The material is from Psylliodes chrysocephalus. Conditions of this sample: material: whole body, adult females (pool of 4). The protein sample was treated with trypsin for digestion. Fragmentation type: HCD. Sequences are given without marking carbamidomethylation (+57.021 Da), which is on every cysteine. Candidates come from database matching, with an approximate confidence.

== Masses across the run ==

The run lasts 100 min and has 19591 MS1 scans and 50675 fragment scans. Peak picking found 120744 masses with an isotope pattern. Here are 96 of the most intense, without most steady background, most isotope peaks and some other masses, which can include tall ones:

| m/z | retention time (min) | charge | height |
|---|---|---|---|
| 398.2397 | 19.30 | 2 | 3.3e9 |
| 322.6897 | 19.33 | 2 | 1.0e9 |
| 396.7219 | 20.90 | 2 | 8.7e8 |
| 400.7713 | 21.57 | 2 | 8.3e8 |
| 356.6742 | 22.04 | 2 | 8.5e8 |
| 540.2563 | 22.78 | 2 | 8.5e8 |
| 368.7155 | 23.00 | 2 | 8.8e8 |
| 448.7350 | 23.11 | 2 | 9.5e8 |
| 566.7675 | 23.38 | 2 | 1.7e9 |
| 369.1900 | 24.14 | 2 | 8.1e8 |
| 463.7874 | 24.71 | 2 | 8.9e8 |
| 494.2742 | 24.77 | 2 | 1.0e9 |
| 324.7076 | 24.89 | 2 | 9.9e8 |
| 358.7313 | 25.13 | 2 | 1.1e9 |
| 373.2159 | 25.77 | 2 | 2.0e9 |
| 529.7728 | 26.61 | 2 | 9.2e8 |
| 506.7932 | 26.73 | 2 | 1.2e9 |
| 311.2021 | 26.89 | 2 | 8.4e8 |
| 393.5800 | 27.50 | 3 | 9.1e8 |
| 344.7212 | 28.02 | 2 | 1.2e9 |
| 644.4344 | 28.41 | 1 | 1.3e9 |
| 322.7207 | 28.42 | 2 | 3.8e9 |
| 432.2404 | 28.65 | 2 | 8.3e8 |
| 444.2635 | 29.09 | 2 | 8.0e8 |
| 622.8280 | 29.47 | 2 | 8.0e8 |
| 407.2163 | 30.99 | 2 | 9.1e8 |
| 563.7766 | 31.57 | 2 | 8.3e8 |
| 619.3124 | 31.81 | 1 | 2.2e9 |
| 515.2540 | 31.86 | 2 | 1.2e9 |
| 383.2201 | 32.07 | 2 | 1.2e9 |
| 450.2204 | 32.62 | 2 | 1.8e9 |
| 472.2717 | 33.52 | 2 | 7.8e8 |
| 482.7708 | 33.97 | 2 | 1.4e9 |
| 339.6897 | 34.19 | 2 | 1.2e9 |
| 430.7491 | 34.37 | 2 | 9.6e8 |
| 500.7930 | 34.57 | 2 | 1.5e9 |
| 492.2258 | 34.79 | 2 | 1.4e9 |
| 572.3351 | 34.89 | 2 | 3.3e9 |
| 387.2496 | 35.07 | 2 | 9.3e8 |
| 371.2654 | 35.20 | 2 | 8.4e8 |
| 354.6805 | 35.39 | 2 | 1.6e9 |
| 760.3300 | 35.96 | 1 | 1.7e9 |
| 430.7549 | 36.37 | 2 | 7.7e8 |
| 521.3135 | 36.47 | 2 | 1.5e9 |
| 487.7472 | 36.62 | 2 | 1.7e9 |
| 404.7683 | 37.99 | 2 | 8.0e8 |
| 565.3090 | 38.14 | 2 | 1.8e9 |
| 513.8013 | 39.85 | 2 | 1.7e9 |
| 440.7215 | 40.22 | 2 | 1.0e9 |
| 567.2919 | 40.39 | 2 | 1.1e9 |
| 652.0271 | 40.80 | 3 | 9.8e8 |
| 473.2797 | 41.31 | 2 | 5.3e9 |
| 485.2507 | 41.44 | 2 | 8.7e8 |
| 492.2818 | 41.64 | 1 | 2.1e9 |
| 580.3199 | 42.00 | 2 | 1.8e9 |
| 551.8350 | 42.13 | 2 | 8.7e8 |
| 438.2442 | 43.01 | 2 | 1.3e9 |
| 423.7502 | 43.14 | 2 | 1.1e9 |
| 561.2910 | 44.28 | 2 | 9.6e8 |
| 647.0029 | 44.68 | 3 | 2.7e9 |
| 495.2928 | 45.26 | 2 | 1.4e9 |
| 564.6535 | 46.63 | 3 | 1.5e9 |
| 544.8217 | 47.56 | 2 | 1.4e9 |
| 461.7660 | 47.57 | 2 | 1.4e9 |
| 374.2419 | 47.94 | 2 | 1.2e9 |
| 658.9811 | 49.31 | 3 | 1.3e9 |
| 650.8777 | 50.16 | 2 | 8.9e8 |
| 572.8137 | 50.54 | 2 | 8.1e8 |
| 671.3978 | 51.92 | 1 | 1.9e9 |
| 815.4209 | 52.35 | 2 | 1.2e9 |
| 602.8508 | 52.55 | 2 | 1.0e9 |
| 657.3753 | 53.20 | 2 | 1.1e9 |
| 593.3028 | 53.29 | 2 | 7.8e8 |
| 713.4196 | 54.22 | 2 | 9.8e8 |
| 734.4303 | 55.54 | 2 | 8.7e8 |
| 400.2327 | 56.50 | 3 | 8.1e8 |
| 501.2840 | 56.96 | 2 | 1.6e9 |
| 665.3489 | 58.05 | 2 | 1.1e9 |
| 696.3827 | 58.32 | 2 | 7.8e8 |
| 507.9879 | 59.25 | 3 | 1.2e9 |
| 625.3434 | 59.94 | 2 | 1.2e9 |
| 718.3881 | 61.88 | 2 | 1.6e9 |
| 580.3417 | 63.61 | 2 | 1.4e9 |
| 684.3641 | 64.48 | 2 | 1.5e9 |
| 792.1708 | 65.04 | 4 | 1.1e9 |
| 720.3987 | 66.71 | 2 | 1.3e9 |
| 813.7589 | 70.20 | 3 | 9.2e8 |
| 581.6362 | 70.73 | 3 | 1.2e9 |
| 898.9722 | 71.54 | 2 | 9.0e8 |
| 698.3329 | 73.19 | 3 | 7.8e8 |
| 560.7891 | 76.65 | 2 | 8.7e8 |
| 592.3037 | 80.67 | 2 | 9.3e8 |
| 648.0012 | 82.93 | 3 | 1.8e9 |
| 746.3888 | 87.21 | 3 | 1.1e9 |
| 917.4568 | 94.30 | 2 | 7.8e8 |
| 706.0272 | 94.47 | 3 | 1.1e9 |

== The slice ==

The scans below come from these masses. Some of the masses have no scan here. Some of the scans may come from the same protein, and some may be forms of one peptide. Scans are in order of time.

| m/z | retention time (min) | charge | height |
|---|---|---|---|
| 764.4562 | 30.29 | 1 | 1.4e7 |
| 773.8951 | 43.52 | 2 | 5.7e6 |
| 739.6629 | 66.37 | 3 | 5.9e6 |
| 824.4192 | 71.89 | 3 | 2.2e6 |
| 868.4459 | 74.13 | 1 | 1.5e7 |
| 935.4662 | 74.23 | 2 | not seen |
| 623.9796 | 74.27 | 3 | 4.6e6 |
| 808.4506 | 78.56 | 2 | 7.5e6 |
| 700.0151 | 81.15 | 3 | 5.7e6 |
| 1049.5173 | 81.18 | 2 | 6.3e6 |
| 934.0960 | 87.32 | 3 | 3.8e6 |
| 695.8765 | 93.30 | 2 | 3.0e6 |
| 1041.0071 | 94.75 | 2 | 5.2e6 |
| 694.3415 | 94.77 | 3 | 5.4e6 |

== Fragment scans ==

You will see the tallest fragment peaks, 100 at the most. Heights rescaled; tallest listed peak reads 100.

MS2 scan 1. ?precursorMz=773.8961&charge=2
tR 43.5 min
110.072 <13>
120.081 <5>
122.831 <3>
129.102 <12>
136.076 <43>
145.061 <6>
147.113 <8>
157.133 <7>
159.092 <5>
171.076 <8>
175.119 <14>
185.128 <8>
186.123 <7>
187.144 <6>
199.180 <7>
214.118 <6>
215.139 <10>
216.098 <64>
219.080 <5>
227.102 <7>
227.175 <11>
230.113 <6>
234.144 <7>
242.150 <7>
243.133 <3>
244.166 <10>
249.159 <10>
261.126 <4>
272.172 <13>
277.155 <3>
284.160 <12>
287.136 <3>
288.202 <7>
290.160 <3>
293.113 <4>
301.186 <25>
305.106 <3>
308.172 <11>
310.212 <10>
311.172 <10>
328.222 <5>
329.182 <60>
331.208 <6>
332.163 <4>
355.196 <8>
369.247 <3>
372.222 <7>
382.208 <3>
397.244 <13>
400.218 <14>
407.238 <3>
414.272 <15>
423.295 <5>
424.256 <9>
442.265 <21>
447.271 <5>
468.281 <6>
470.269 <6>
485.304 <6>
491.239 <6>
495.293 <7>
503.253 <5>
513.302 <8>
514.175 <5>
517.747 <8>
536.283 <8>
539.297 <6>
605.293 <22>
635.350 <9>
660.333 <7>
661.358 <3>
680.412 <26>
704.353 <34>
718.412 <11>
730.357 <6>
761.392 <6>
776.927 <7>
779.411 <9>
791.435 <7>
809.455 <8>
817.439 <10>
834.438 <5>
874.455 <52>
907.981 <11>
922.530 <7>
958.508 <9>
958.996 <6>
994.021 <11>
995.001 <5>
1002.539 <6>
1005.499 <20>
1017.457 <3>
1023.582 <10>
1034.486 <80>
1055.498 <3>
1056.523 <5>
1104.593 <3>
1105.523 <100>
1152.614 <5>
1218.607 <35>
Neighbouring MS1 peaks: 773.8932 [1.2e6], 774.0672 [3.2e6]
Explained peaks:
175.119	y1
331.208	y3
491.239	y4
704.353	y6
817.439	y7
874.455	y8
1034.486	y9
517.747	y9++
1105.523	y10
1218.607	y11
145.061	b2
216.098	b3
329.182	b4
442.265	b5
513.302	b6
730.357	b8
1017.457	y9-NH3
311.172	b4-H2O
424.256	b5-H2O
495.293	b6-H2O
301.186	a4
414.272	a5
157.133	AL-CO internal
185.128	AL internal
186.123	VN-CO internal
199.180	LL-CO internal
214.118	VN internal
227.175	LL internal
242.150	GAL internal
369.247	ALLA internal
Best match: SGALLACGIVNCGVR
ID confidence: 99%

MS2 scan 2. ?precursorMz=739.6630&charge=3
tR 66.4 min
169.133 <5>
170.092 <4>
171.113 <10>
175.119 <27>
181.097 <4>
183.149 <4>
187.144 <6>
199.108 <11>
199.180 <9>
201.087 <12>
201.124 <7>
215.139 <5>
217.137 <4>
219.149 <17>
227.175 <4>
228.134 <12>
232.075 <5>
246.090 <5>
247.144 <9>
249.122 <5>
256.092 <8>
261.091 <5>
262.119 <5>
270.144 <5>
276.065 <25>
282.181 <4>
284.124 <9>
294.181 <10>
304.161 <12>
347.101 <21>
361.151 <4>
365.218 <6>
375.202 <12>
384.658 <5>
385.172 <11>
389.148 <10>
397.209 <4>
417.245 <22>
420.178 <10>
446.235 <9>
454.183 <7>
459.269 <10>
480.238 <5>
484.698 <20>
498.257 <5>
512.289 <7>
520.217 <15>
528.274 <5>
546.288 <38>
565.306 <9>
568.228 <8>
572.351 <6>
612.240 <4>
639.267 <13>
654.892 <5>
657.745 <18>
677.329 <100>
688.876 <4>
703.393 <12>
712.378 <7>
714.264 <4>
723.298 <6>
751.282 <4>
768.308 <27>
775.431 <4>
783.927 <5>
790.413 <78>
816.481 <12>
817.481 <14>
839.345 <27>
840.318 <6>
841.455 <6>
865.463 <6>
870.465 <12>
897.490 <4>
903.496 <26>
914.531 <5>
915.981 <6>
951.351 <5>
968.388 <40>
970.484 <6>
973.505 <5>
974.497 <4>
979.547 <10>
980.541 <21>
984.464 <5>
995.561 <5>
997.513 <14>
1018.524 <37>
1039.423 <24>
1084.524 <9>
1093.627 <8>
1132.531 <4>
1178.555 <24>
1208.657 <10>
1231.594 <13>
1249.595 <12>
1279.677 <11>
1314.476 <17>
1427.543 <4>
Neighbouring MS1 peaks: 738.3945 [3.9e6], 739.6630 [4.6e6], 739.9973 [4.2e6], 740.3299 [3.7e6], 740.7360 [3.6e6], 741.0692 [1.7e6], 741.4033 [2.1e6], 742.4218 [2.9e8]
Explained peaks:
175.119	y1
304.161	y2
417.245	y3
546.288	y4
677.329	y5
790.413	y6
903.496	y7
1018.524	y8
1178.555	y9
1249.595	y10
246.090	b2
454.183	b4
568.228	b5
639.267	b6
768.308	b7
384.658	b7++
839.345	b8
420.178	b8++
968.388	b9
484.698	b9++
1039.423	b10
520.217	b10++
1314.476	b12
657.745	b12++
528.274	y4-H2O
751.282	b7-NH3
199.180	LL-CO internal
201.087	AE internal
227.175	LL internal
232.075	AC internal
261.091	ME internal
276.065	CD internal
347.101	ACD internal
389.148	CDL internal
Best match: NMAHNAEAEACDLLMEIER
ID confidence: 99%

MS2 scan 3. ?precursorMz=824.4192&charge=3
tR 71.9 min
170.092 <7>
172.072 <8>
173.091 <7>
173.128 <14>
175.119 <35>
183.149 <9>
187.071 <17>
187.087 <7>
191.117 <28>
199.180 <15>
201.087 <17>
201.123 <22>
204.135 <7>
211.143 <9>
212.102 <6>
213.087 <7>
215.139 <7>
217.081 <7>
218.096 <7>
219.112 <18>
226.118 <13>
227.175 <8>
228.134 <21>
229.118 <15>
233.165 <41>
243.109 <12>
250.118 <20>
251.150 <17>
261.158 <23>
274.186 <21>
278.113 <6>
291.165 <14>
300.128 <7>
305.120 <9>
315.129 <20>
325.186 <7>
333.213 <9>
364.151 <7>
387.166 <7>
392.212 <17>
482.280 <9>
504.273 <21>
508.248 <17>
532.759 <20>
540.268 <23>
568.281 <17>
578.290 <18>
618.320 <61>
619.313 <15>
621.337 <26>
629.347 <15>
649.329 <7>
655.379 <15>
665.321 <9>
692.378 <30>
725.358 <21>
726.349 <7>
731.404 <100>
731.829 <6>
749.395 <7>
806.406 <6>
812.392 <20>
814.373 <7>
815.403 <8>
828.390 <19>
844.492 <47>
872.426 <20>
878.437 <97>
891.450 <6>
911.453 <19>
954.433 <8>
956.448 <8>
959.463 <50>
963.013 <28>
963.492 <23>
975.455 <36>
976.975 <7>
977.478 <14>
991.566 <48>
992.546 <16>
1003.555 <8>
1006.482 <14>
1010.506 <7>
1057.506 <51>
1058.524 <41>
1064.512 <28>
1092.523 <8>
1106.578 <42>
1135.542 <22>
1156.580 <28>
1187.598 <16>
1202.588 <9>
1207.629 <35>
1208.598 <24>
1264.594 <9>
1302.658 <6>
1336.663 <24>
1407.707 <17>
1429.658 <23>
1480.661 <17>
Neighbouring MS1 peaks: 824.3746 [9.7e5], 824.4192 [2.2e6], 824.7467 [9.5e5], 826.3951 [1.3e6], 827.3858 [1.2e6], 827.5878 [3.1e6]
Explained peaks:
175.119	y1
274.186	y2
504.273	y4
618.320	y5
731.404	y6
844.492	y7
991.566	y8
1106.578	y9
1207.629	y10
1336.663	y11
1407.707	y12
251.150	b2
508.248	b5
621.337	b6
692.378	b7
749.395	b8
878.437	b9
1064.512	b10
532.759	b10++
1135.542	b11
568.281	b11++
1264.594	b12
1480.661	b14
814.373	b15++
731.829	b14-H2O++
975.455	b18-H2O++
173.091	AE-CO internal
187.071	GE internal
199.180	II-CO internal
201.087	AE internal
201.123	EV-CO internal
217.081	TD internal
227.175	II internal
228.134	IN internal
229.118	EV internal
233.165	FI-CO internal
261.158	FI internal
364.151	TDF internal
387.166	EWA internal
Best match: HLAGEIAGEWAETDFIINTEVR
ID confidence: 90%

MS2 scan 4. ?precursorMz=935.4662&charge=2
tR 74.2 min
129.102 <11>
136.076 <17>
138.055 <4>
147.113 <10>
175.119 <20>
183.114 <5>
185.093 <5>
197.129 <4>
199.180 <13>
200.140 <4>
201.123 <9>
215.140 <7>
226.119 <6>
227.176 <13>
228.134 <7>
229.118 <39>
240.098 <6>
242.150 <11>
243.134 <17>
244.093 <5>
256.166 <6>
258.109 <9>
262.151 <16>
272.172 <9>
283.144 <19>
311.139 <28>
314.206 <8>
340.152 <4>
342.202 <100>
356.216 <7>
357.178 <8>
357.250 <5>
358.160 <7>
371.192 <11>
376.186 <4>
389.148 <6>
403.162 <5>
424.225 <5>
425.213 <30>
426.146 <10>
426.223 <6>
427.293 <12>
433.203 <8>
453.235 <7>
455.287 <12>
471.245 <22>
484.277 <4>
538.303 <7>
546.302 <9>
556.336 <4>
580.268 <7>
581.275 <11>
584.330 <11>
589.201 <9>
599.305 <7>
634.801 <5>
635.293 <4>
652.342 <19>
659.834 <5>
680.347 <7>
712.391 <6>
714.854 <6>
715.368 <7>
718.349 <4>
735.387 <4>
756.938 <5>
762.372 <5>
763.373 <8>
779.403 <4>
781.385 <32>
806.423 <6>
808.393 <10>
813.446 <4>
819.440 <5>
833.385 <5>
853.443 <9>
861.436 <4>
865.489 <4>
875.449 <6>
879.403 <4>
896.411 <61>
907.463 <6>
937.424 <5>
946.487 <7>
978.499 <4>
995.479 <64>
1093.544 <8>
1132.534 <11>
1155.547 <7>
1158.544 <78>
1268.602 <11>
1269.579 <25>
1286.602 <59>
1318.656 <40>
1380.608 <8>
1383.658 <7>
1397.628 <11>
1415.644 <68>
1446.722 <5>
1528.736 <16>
Explained peaks:
175.119	y1
262.151	y2
425.213	y3
538.303	y4
652.342	y5
781.385	y6
896.411	y7
995.479	y8
1158.544	y9
1286.602	y10
1415.644	y11
1528.736	y12
229.118	b2
342.202	b3
455.287	b4
584.330	b5
712.391	b6
875.449	b7
763.373	y6-H2O
1268.602	y10-H2O
1269.579	y10-NH3
634.801	y10-H2O++
635.293	y10-NH3++
1397.628	y11-H2O
201.123	a2
314.206	a3
427.293	a4
556.336	a5
199.180	LL-CO internal
200.140	NI-CO internal
215.140	LE-CO internal
227.176	LL internal
228.134	NI internal
240.098	EQ-H2O internal
243.134	LE internal
244.093	EN internal
258.109	EQ internal
356.216	LLE internal
357.178	ENI internal
371.192	LEQ internal
471.245	DLLE internal
484.277	LLEQ internal
136.076	Y immonium
Best match: LDLLEQYVDENIYSR
ID confidence: 99%

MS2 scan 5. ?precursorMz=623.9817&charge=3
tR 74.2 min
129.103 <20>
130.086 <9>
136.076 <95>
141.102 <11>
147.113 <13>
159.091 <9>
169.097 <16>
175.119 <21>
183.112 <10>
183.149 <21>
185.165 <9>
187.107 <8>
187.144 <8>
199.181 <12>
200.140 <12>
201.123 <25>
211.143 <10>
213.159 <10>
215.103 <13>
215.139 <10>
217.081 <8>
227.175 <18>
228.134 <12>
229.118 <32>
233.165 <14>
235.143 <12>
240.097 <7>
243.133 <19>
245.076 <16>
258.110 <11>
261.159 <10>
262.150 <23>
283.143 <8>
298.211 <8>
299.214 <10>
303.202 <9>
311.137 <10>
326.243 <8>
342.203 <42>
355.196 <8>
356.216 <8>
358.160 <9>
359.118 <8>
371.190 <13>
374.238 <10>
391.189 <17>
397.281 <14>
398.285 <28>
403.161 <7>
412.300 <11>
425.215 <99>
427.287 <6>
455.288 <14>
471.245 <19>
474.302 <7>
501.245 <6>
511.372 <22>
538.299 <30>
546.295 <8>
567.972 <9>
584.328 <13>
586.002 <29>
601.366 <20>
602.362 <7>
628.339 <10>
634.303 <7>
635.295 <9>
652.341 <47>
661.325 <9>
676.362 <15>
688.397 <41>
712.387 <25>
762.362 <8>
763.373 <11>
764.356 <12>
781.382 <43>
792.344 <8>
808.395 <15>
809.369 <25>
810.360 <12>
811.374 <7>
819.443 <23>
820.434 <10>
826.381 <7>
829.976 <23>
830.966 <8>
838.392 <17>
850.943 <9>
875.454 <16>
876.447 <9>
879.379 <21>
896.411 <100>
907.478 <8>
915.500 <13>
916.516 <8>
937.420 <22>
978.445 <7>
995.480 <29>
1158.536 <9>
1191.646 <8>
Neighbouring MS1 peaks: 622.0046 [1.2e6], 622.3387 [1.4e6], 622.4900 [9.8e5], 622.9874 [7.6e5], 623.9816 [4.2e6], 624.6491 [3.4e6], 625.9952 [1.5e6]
The same neutral mass as scan 4, in a different charge state and at about the same time. The peaks in common include that scan's y2, y3, y4, y5, y6, y7, y8 and y9.
Explained peaks:
175.119	y1
262.150	y2
425.215	y3
538.299	y4
652.341	y5
781.382	y6
896.411	y7
995.480	y8
1158.536	y9
229.118	b2
342.203	b3
455.288	b4
584.328	b5
712.387	b6
875.454	b7
763.373	y6-H2O
764.356	y6-NH3
879.379	y7-NH3
978.445	y8-NH3
635.295	y10-NH3++
201.123	a2
187.107	VD-CO internal
199.181	LL-CO internal
200.140	NI-CO internal
215.103	VD internal
215.139	LE-CO internal
217.081	DE-CO internal
227.175	LL internal
228.134	NI internal
240.097	EQ-H2O internal
243.133	LE internal
245.076	DE internal
258.110	EQ internal
356.216	LLE internal
359.118	DEN internal
371.190	LEQ internal
471.245	DLLE internal
136.076	Y immonium
Best match: LDLLEQYVDENIYSR
ID confidence: 99%

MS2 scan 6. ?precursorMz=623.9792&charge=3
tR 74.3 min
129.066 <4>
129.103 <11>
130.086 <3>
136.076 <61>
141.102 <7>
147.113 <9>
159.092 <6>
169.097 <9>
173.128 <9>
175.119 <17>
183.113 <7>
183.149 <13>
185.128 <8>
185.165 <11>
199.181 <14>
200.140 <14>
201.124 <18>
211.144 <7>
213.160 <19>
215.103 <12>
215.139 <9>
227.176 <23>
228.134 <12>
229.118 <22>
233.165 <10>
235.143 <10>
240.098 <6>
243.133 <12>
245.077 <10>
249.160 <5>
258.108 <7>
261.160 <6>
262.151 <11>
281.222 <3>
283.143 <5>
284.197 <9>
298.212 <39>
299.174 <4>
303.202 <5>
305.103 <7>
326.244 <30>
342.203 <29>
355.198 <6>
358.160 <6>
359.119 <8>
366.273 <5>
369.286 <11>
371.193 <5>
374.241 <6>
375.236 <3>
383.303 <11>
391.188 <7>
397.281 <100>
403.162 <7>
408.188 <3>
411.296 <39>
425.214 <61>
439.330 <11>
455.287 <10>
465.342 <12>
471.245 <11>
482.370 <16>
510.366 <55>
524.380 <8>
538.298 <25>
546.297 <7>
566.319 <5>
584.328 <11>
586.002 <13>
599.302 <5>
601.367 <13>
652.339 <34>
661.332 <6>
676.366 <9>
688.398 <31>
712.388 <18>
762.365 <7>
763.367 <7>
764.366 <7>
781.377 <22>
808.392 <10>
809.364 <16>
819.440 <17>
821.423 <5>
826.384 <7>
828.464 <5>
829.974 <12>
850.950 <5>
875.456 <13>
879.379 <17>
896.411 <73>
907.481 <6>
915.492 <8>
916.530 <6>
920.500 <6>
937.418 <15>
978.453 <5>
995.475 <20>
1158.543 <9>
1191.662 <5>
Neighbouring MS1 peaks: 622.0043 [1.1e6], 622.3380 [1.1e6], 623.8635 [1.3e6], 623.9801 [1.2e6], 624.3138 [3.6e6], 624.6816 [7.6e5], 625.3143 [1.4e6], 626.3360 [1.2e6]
Same neutral mass as scan 4, at another charge and at about the same time. The peaks in common include scan 4's y2, y3, y4, y5, y6, y7, y8 and y9.
Explained peaks:
175.119	y1
262.151	y2
425.214	y3
538.298	y4
652.339	y5
781.377	y6
896.411	y7
995.475	y8
1158.543	y9
229.118	b2
342.203	b3
455.287	b4
584.328	b5
712.388	b6
875.456	b7
408.188	y3-NH3
763.367	y6-H2O
879.379	y7-NH3
978.453	y8-NH3
566.319	b5-H2O
201.124	a2
359.119	DEN internal
371.193	LEQ internal
471.245	DLLE internal
136.076	Y immonium
Best match: LDLLEQYVDENIYSR
ID confidence: 99%

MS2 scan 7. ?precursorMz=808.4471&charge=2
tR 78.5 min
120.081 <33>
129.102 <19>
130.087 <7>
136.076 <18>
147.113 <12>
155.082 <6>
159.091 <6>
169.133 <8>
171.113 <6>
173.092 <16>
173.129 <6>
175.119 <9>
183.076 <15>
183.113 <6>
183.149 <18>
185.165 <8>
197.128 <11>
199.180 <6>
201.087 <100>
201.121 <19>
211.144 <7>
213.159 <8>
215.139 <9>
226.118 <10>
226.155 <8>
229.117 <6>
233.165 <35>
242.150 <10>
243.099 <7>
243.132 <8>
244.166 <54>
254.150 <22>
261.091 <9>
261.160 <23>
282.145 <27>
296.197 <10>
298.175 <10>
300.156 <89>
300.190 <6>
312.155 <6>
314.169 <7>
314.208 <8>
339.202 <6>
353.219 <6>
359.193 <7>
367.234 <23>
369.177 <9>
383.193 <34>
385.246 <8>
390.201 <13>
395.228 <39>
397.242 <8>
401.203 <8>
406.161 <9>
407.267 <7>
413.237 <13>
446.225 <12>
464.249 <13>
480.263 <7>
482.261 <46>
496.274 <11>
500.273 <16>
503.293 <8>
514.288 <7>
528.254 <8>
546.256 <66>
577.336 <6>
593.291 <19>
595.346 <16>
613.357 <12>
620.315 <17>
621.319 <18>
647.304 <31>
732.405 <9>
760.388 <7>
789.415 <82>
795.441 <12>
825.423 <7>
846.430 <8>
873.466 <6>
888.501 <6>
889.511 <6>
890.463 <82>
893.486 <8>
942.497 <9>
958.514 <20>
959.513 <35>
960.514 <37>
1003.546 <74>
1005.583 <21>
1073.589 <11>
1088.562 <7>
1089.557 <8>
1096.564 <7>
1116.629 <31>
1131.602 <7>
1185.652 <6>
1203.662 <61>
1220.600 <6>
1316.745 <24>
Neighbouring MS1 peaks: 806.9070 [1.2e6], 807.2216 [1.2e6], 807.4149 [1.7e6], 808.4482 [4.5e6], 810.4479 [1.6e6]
Explained peaks:
147.113	y1
244.166	y2
359.193	y3
446.225	y4
593.291	y5
789.415	y7
890.463	y8
1003.546	y9
1116.629	y10
1203.662	y11
1316.745	y12
201.087	b2
300.156	b3
413.237	b4
500.273	b5
613.357	b6
129.102	y1-H2O
130.087	y1-NH3
226.155	y2-H2O
1185.652	y11-H2O
183.076	b2-H2O
282.145	b3-H2O
395.228	b4-H2O
482.261	b5-H2O
595.346	b6-H2O
173.092	a2
385.246	a4
169.133	PV-CO internal
171.113	AV internal
185.165	VL-CO internal
197.128	PV internal
213.159	VL internal
215.139	LT internal
296.197	LSL-H2O internal
298.175	TPV internal
300.190	VLS internal
314.208	LSL internal
546.256	PVFSD internal
120.081	F immonium
Best match: EAVLSLLTPVFSDPK
ID confidence: 99%

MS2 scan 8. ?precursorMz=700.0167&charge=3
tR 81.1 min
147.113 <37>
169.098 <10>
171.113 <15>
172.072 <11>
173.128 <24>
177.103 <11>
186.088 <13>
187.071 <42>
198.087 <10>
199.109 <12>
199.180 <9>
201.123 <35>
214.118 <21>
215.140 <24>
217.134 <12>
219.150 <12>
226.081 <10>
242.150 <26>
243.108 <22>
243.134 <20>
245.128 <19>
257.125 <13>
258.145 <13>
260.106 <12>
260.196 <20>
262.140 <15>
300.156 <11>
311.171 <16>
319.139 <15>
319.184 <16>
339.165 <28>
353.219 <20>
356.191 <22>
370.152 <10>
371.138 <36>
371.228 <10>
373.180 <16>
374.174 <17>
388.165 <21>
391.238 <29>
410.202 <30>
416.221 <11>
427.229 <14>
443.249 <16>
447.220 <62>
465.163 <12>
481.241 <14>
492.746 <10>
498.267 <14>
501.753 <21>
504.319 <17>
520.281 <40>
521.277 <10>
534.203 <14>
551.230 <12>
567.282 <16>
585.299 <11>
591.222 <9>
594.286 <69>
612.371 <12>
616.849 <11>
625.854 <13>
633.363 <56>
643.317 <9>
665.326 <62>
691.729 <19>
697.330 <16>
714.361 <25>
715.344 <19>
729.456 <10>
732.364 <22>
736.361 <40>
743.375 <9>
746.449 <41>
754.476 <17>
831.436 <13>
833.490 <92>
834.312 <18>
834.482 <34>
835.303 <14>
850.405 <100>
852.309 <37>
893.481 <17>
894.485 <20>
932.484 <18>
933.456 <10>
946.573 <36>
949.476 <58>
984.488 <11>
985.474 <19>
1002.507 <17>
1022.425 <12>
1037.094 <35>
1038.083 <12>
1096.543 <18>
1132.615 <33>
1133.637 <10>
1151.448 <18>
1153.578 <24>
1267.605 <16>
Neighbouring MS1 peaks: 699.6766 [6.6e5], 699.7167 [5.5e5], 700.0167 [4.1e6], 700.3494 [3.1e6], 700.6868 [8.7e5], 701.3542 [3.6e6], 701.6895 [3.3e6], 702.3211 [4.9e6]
Explained peaks:
147.113	y1
262.140	y2
447.220	y4
594.286	y5
665.326	y6
736.361	y7
850.405	y8
949.476	y9
1096.543	y10
1267.605	y12
243.108	b2
356.191	b3
427.229	b4
498.267	b5
585.299	b6
732.364	b7
831.436	b8
1002.507	b10
226.081	b2-NH3
339.165	b3-NH3
410.202	b4-NH3
481.241	b5-NH3
714.361	b7-H2O
715.344	b7-NH3
984.488	b10-H2O
257.125	NAA internal
319.139	NGF internal
Best match: QNLAASFVNGFVNAAFGQDK
ID confidence: 99%

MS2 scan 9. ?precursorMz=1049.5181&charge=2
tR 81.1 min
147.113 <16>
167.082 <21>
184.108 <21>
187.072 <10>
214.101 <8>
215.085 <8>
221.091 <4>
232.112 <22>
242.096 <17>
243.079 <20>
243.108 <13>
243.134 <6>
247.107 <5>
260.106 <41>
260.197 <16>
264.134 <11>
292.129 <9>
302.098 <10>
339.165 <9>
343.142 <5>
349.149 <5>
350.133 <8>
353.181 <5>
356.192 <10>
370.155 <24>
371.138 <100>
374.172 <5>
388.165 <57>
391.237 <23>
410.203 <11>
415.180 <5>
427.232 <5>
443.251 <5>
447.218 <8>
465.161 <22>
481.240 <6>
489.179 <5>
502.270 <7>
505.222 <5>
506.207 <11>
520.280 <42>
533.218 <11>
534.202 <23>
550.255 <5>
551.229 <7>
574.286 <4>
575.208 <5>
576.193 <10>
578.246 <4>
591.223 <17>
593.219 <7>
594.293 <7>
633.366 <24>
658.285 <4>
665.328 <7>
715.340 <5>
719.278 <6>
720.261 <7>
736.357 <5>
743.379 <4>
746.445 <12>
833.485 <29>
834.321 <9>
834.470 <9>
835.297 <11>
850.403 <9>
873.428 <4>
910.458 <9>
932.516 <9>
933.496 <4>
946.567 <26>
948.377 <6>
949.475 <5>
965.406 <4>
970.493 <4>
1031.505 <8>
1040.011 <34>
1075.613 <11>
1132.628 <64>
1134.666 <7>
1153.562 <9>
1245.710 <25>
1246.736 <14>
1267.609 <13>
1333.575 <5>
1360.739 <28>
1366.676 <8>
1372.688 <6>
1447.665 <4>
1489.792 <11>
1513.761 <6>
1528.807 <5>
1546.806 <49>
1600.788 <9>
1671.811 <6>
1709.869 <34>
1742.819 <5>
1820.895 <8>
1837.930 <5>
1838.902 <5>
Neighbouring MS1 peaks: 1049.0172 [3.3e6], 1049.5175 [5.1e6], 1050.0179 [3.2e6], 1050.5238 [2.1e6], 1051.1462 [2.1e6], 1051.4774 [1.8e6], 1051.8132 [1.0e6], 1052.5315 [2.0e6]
Explained peaks:
147.113	y1
260.197	y2
391.237	y3
520.280	y4
633.366	y5
746.445	y6
833.485	y7
946.567	y8
1075.613	y9
1132.628	y10
1245.710	y11
1360.739	y12
1489.792	y13
1546.806	y14
1709.869	y15
1837.930	y16
260.106	b2
388.165	b3
551.229	b4
965.406	b8
502.270	y4-H2O
1528.807	y14-H2O
1820.895	y16-NH3
910.458	y16-H2O++
242.096	b2-H2O
243.079	b2-NH3
370.155	b3-H2O
371.138	b3-NH3
533.218	b4-H2O
534.202	b4-NH3
591.223	b5-NH3
719.278	b6-H2O
720.261	b6-NH3
835.297	b7-NH3
948.377	b8-NH3
1333.575	b12-H2O
232.112	a2
1040.011	precursor-H2O++
187.072	GE internal
221.091	YG internal
243.134	EL internal
264.134	QY-CO internal
292.129	QY internal
302.098	GED internal
349.149	QYG internal
350.133	YGE internal
374.172	IEM internal
415.180	GEDL internal
443.251	ELSL internal
465.161	YGED internal
Best match: QMQYGEDLGELSLIEMLK picked at isotope +1
ID confidence: 90%

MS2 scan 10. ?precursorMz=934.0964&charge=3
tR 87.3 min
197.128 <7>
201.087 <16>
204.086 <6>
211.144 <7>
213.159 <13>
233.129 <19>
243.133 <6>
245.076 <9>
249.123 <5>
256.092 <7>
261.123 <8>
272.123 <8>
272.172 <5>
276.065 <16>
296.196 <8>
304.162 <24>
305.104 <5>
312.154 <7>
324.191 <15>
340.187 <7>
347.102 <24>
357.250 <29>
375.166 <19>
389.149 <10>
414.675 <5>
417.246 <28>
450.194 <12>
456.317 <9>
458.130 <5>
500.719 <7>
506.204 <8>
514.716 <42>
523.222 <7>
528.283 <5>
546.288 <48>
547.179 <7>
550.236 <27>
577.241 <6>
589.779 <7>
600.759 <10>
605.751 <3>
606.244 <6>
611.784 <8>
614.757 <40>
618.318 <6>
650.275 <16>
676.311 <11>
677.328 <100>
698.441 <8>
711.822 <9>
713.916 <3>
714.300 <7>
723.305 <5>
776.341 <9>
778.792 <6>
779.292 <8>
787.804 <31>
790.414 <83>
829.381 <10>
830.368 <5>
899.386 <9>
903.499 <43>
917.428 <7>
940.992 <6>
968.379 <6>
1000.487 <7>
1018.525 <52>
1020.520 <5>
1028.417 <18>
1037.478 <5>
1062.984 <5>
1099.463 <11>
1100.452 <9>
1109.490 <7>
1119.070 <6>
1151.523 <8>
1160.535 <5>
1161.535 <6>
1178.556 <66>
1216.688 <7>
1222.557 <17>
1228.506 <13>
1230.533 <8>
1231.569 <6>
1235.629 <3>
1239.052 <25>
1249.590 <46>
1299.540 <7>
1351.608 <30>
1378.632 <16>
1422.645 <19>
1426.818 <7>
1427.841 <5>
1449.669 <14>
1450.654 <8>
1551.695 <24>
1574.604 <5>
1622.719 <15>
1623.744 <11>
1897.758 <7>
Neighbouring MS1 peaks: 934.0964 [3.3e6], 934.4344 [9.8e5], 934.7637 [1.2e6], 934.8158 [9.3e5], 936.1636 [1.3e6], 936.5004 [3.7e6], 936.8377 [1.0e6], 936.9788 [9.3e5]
Compared with scan 2, the neutral mass is about 583.30 Da heavier. Recurring here: scan 2's y3, y4, y5, y6, y7, y8, y9 and y10. Shifted by that mass: scan 2's b2 to 829.381 (b7 here), b4 to 1037.478 (b9 here), b5 to 1151.523 (b10 here), b6 to 1222.557 (b11 here), b7 to 1351.608 (b12 here).
Explained peaks:
304.162	y2
417.246	y3
546.288	y4
677.328	y5
790.414	y6
903.499	y7
1018.525	y8
1178.556	y9
589.779	y9++
1249.590	y10
1378.632	y11
1449.669	y12
1239.052	y21++
324.191	b3
829.381	b7
1037.478	b9
1151.523	b10
1222.557	b11
611.784	b11++
1351.608	b12
676.311	b12++
1422.645	b13
711.822	b13++
1551.695	b14
776.341	b14++
1622.719	b15
1897.758	b17
528.283	y4-H2O
1160.535	y9-H2O
1161.535	y9-NH3
1231.569	y10-H2O
1230.533	y21-NH3++
197.128	a2
296.196	a3
201.087	AE internal
213.159	IV internal
233.129	PY-CO internal
243.133	EI internal
261.123	PY internal
272.123	AEA internal
276.065	CD internal
347.102	ACD internal
375.166	PYN internal
389.149	CDL internal
506.204	PYNM internal
577.241	PYNMA internal
714.300	PYNMAH internal
Best match: [Gln->pyro-Glu]-QIVPYNMAHNAEAEACDLLMEIER
ID confidence: 99%

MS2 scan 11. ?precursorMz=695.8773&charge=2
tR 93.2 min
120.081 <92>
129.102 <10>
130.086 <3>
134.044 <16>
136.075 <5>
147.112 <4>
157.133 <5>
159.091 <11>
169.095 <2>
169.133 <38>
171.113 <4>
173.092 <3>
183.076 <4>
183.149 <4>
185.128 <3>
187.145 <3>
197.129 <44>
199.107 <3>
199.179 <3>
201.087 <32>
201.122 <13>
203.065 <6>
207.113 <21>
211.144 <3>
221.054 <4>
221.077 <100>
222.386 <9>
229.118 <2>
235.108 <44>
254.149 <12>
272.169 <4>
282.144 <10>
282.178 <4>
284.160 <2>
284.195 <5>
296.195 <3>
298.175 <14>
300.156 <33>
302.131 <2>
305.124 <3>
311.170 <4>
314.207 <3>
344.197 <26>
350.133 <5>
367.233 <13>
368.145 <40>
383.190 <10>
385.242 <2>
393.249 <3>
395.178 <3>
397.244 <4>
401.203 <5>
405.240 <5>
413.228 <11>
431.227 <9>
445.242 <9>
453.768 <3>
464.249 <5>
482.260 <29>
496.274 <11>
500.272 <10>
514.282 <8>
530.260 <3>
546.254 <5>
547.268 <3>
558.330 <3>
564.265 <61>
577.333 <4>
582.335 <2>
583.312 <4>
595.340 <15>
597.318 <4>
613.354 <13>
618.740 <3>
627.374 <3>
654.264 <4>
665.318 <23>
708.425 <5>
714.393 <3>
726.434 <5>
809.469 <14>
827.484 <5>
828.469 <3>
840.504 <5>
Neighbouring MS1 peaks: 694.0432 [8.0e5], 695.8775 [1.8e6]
Compared with scan 7, the neutral mass is about 225.14 Da lighter. The peaks in common include that scan's b2, b3, b5 and b6. Shifted by that mass: scan 7's y5 to 368.145 (y3 here), y7 to 564.265 (y5 here), y8 to 665.318 (y6 here).
Explained peaks:
134.044	y1
221.077	y2
368.145	y3
564.265	y5
665.318	y6
201.087	b2
300.156	b3
500.272	b5
613.354	b6
726.434	b7
827.484	b8
203.065	y2-H2O
350.133	y3-H2O
546.254	y5-H2O
183.076	b2-H2O
282.144	b3-H2O
482.260	b5-H2O
595.340	b6-H2O
708.425	b7-H2O
809.469	b8-H2O
173.092	a2
169.133	PV-CO internal
171.113	AV internal
197.129	PV internal
199.107	TP internal
201.122	LS internal
207.113	FS-CO internal
235.108	FS internal
284.195	AVL internal
296.195	LSL-H2O internal
298.175	TPV internal
314.207	LSL internal
344.197	PVF internal
431.227	PVFS internal
445.242	TPVF internal
120.081	F immonium
Best match: EAVLSLLTPVFSD
ID confidence: 99%

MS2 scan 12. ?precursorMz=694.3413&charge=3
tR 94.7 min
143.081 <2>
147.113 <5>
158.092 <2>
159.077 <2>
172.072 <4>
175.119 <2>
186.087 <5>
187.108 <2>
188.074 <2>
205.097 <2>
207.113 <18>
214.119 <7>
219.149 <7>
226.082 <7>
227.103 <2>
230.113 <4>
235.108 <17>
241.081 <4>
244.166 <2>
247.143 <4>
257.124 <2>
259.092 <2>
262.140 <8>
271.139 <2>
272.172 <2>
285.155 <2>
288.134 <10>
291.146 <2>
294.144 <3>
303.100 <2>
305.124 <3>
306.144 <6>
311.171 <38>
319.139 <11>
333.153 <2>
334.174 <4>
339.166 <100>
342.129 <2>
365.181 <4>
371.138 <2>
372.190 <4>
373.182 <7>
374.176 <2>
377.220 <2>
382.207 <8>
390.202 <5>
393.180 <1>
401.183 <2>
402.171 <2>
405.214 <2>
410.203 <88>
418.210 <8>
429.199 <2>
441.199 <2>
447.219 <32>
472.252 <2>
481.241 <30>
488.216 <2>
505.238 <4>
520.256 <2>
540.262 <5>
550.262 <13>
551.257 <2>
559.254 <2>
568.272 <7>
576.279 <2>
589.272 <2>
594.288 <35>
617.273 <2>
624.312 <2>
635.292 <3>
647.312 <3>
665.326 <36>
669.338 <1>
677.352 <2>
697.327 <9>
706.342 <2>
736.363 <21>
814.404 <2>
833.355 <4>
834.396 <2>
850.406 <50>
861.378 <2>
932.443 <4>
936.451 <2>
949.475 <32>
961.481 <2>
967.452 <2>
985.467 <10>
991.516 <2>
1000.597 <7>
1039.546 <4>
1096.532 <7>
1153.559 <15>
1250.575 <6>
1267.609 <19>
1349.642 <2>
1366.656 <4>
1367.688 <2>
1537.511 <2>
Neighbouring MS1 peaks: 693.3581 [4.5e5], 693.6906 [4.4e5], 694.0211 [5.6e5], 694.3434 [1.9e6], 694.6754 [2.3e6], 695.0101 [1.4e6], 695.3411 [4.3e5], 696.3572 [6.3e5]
Relative to scan 8, this peptide measures about 17.03 Da lighter. Shared peaks include scan 8's y4, y5, y6, y7, y8, y9, y10 and y12. Moved by the same mass: scan 8's b2 to 226.082, b3 to 339.166, b4 to 410.203, b5 to 481.241, b6 to 568.272.
Explained peaks:
147.113	y1
262.140	y2
390.202	y3
447.219	y4
594.288	y5
665.326	y6
736.363	y7
850.406	y8
949.475	y9
1096.532	y10
1153.559	y11
1267.609	y12
226.082	b2
339.166	b3
410.203	b4
481.241	b5
568.272	b6
814.404	b8
985.467	b10
372.190	y3-H2O
576.279	y5-H2O
647.312	y6-H2O
932.443	y9-NH3
540.262	y10-NH3++
1250.575	y12-NH3
1349.642	y13-NH3
393.180	b4-NH3
550.262	b6-H2O
697.327	b7-H2O
967.452	b10-H2O
311.171	a3
382.207	a4
143.081	AA internal
158.092	NA-CO internal
159.077	AS internal
172.072	NG internal
186.087	NA internal
205.097	GF internal
207.113	SF-CO internal
214.119	VN internal
219.149	FV-CO internal
230.113	AAS internal
235.108	SF internal
247.143	FV internal
257.124	NAA internal
271.139	VNG internal
285.155	VNA internal
288.134	ASF-H2O internal
306.144	ASF internal
319.139	NGF internal
333.153	FGQ internal
334.174	SFV internal
405.214	ASFV internal
418.210	FVNG internal
Best match: [Gln->pyro-Glu]-QNLAASFVNGFVNAAFGQDK
ID confidence: 99%

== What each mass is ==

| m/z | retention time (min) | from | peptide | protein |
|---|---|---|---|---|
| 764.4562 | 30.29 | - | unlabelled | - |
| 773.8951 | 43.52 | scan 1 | SGALLACGIVNCGVR | 26S proteasome non-ATPase regulatory subunit 2 (A0A9P0CR93) |
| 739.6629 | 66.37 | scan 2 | NMAHNAEAEACDLLMEIER | 26S proteasome non-ATPase regulatory subunit 2 (A0A9P0CR93) |
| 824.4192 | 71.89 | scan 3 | HLAGEIAGEWAETDFIINTEVR | 26S proteasome non-ATPase regulatory subunit 2 (A0A9P0CR93) |
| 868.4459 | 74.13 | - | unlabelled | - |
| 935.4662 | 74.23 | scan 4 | LDLLEQYVDENIYSR | 26S proteasome non-ATPase regulatory subunit 2 (A0A9P0CR93) |
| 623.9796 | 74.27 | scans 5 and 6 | LDLLEQYVDENIYSR | 26S proteasome non-ATPase regulatory subunit 2 (A0A9P0CR93) |
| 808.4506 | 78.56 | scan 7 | EAVLSLLTPVFSDPK | 26S proteasome non-ATPase regulatory subunit 2 (A0A9P0CR93) |
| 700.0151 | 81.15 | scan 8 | QNLAASFVNGFVNAAFGQDK | 26S proteasome non-ATPase regulatory subunit 2 (A0A9P0CR93) |
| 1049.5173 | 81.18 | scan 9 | QMQYGEDLGELSLIEMLK picked at isotope +1 | Uncharacterized protein (A0A9P0CI49) |
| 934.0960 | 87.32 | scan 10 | [Gln->pyro-Glu]-QIVPYNMAHNAEAEACDLLMEIER | 26S proteasome non-ATPase regulatory subunit 2 (A0A9P0CR93) |
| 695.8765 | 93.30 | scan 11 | EAVLSLLTPVFSD | 26S proteasome non-ATPase regulatory subunit 2 (A0A9P0CR93) |
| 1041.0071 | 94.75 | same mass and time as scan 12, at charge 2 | [Gln->pyro-Glu]-QNLAASFVNGFVNAAFGQDK | 26S proteasome non-ATPase regulatory subunit 2 (A0A9P0CR93) |
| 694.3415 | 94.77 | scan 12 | [Gln->pyro-Glu]-QNLAASFVNGFVNAAFGQDK | 26S proteasome non-ATPase regulatory subunit 2 (A0A9P0CR93) |

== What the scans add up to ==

- Scans 1, 2, 3, 4, 5, 6, 7, 8, 10, 11 and 12: 8 peptides of 26S proteasome non-ATPase regulatory subunit 2 (PSYICH_LOCUS4281, A0A9P0CR93). These scans cover residues 143-164, 173-211, 353-372, 425-439 and 478-492 of its 890 residues.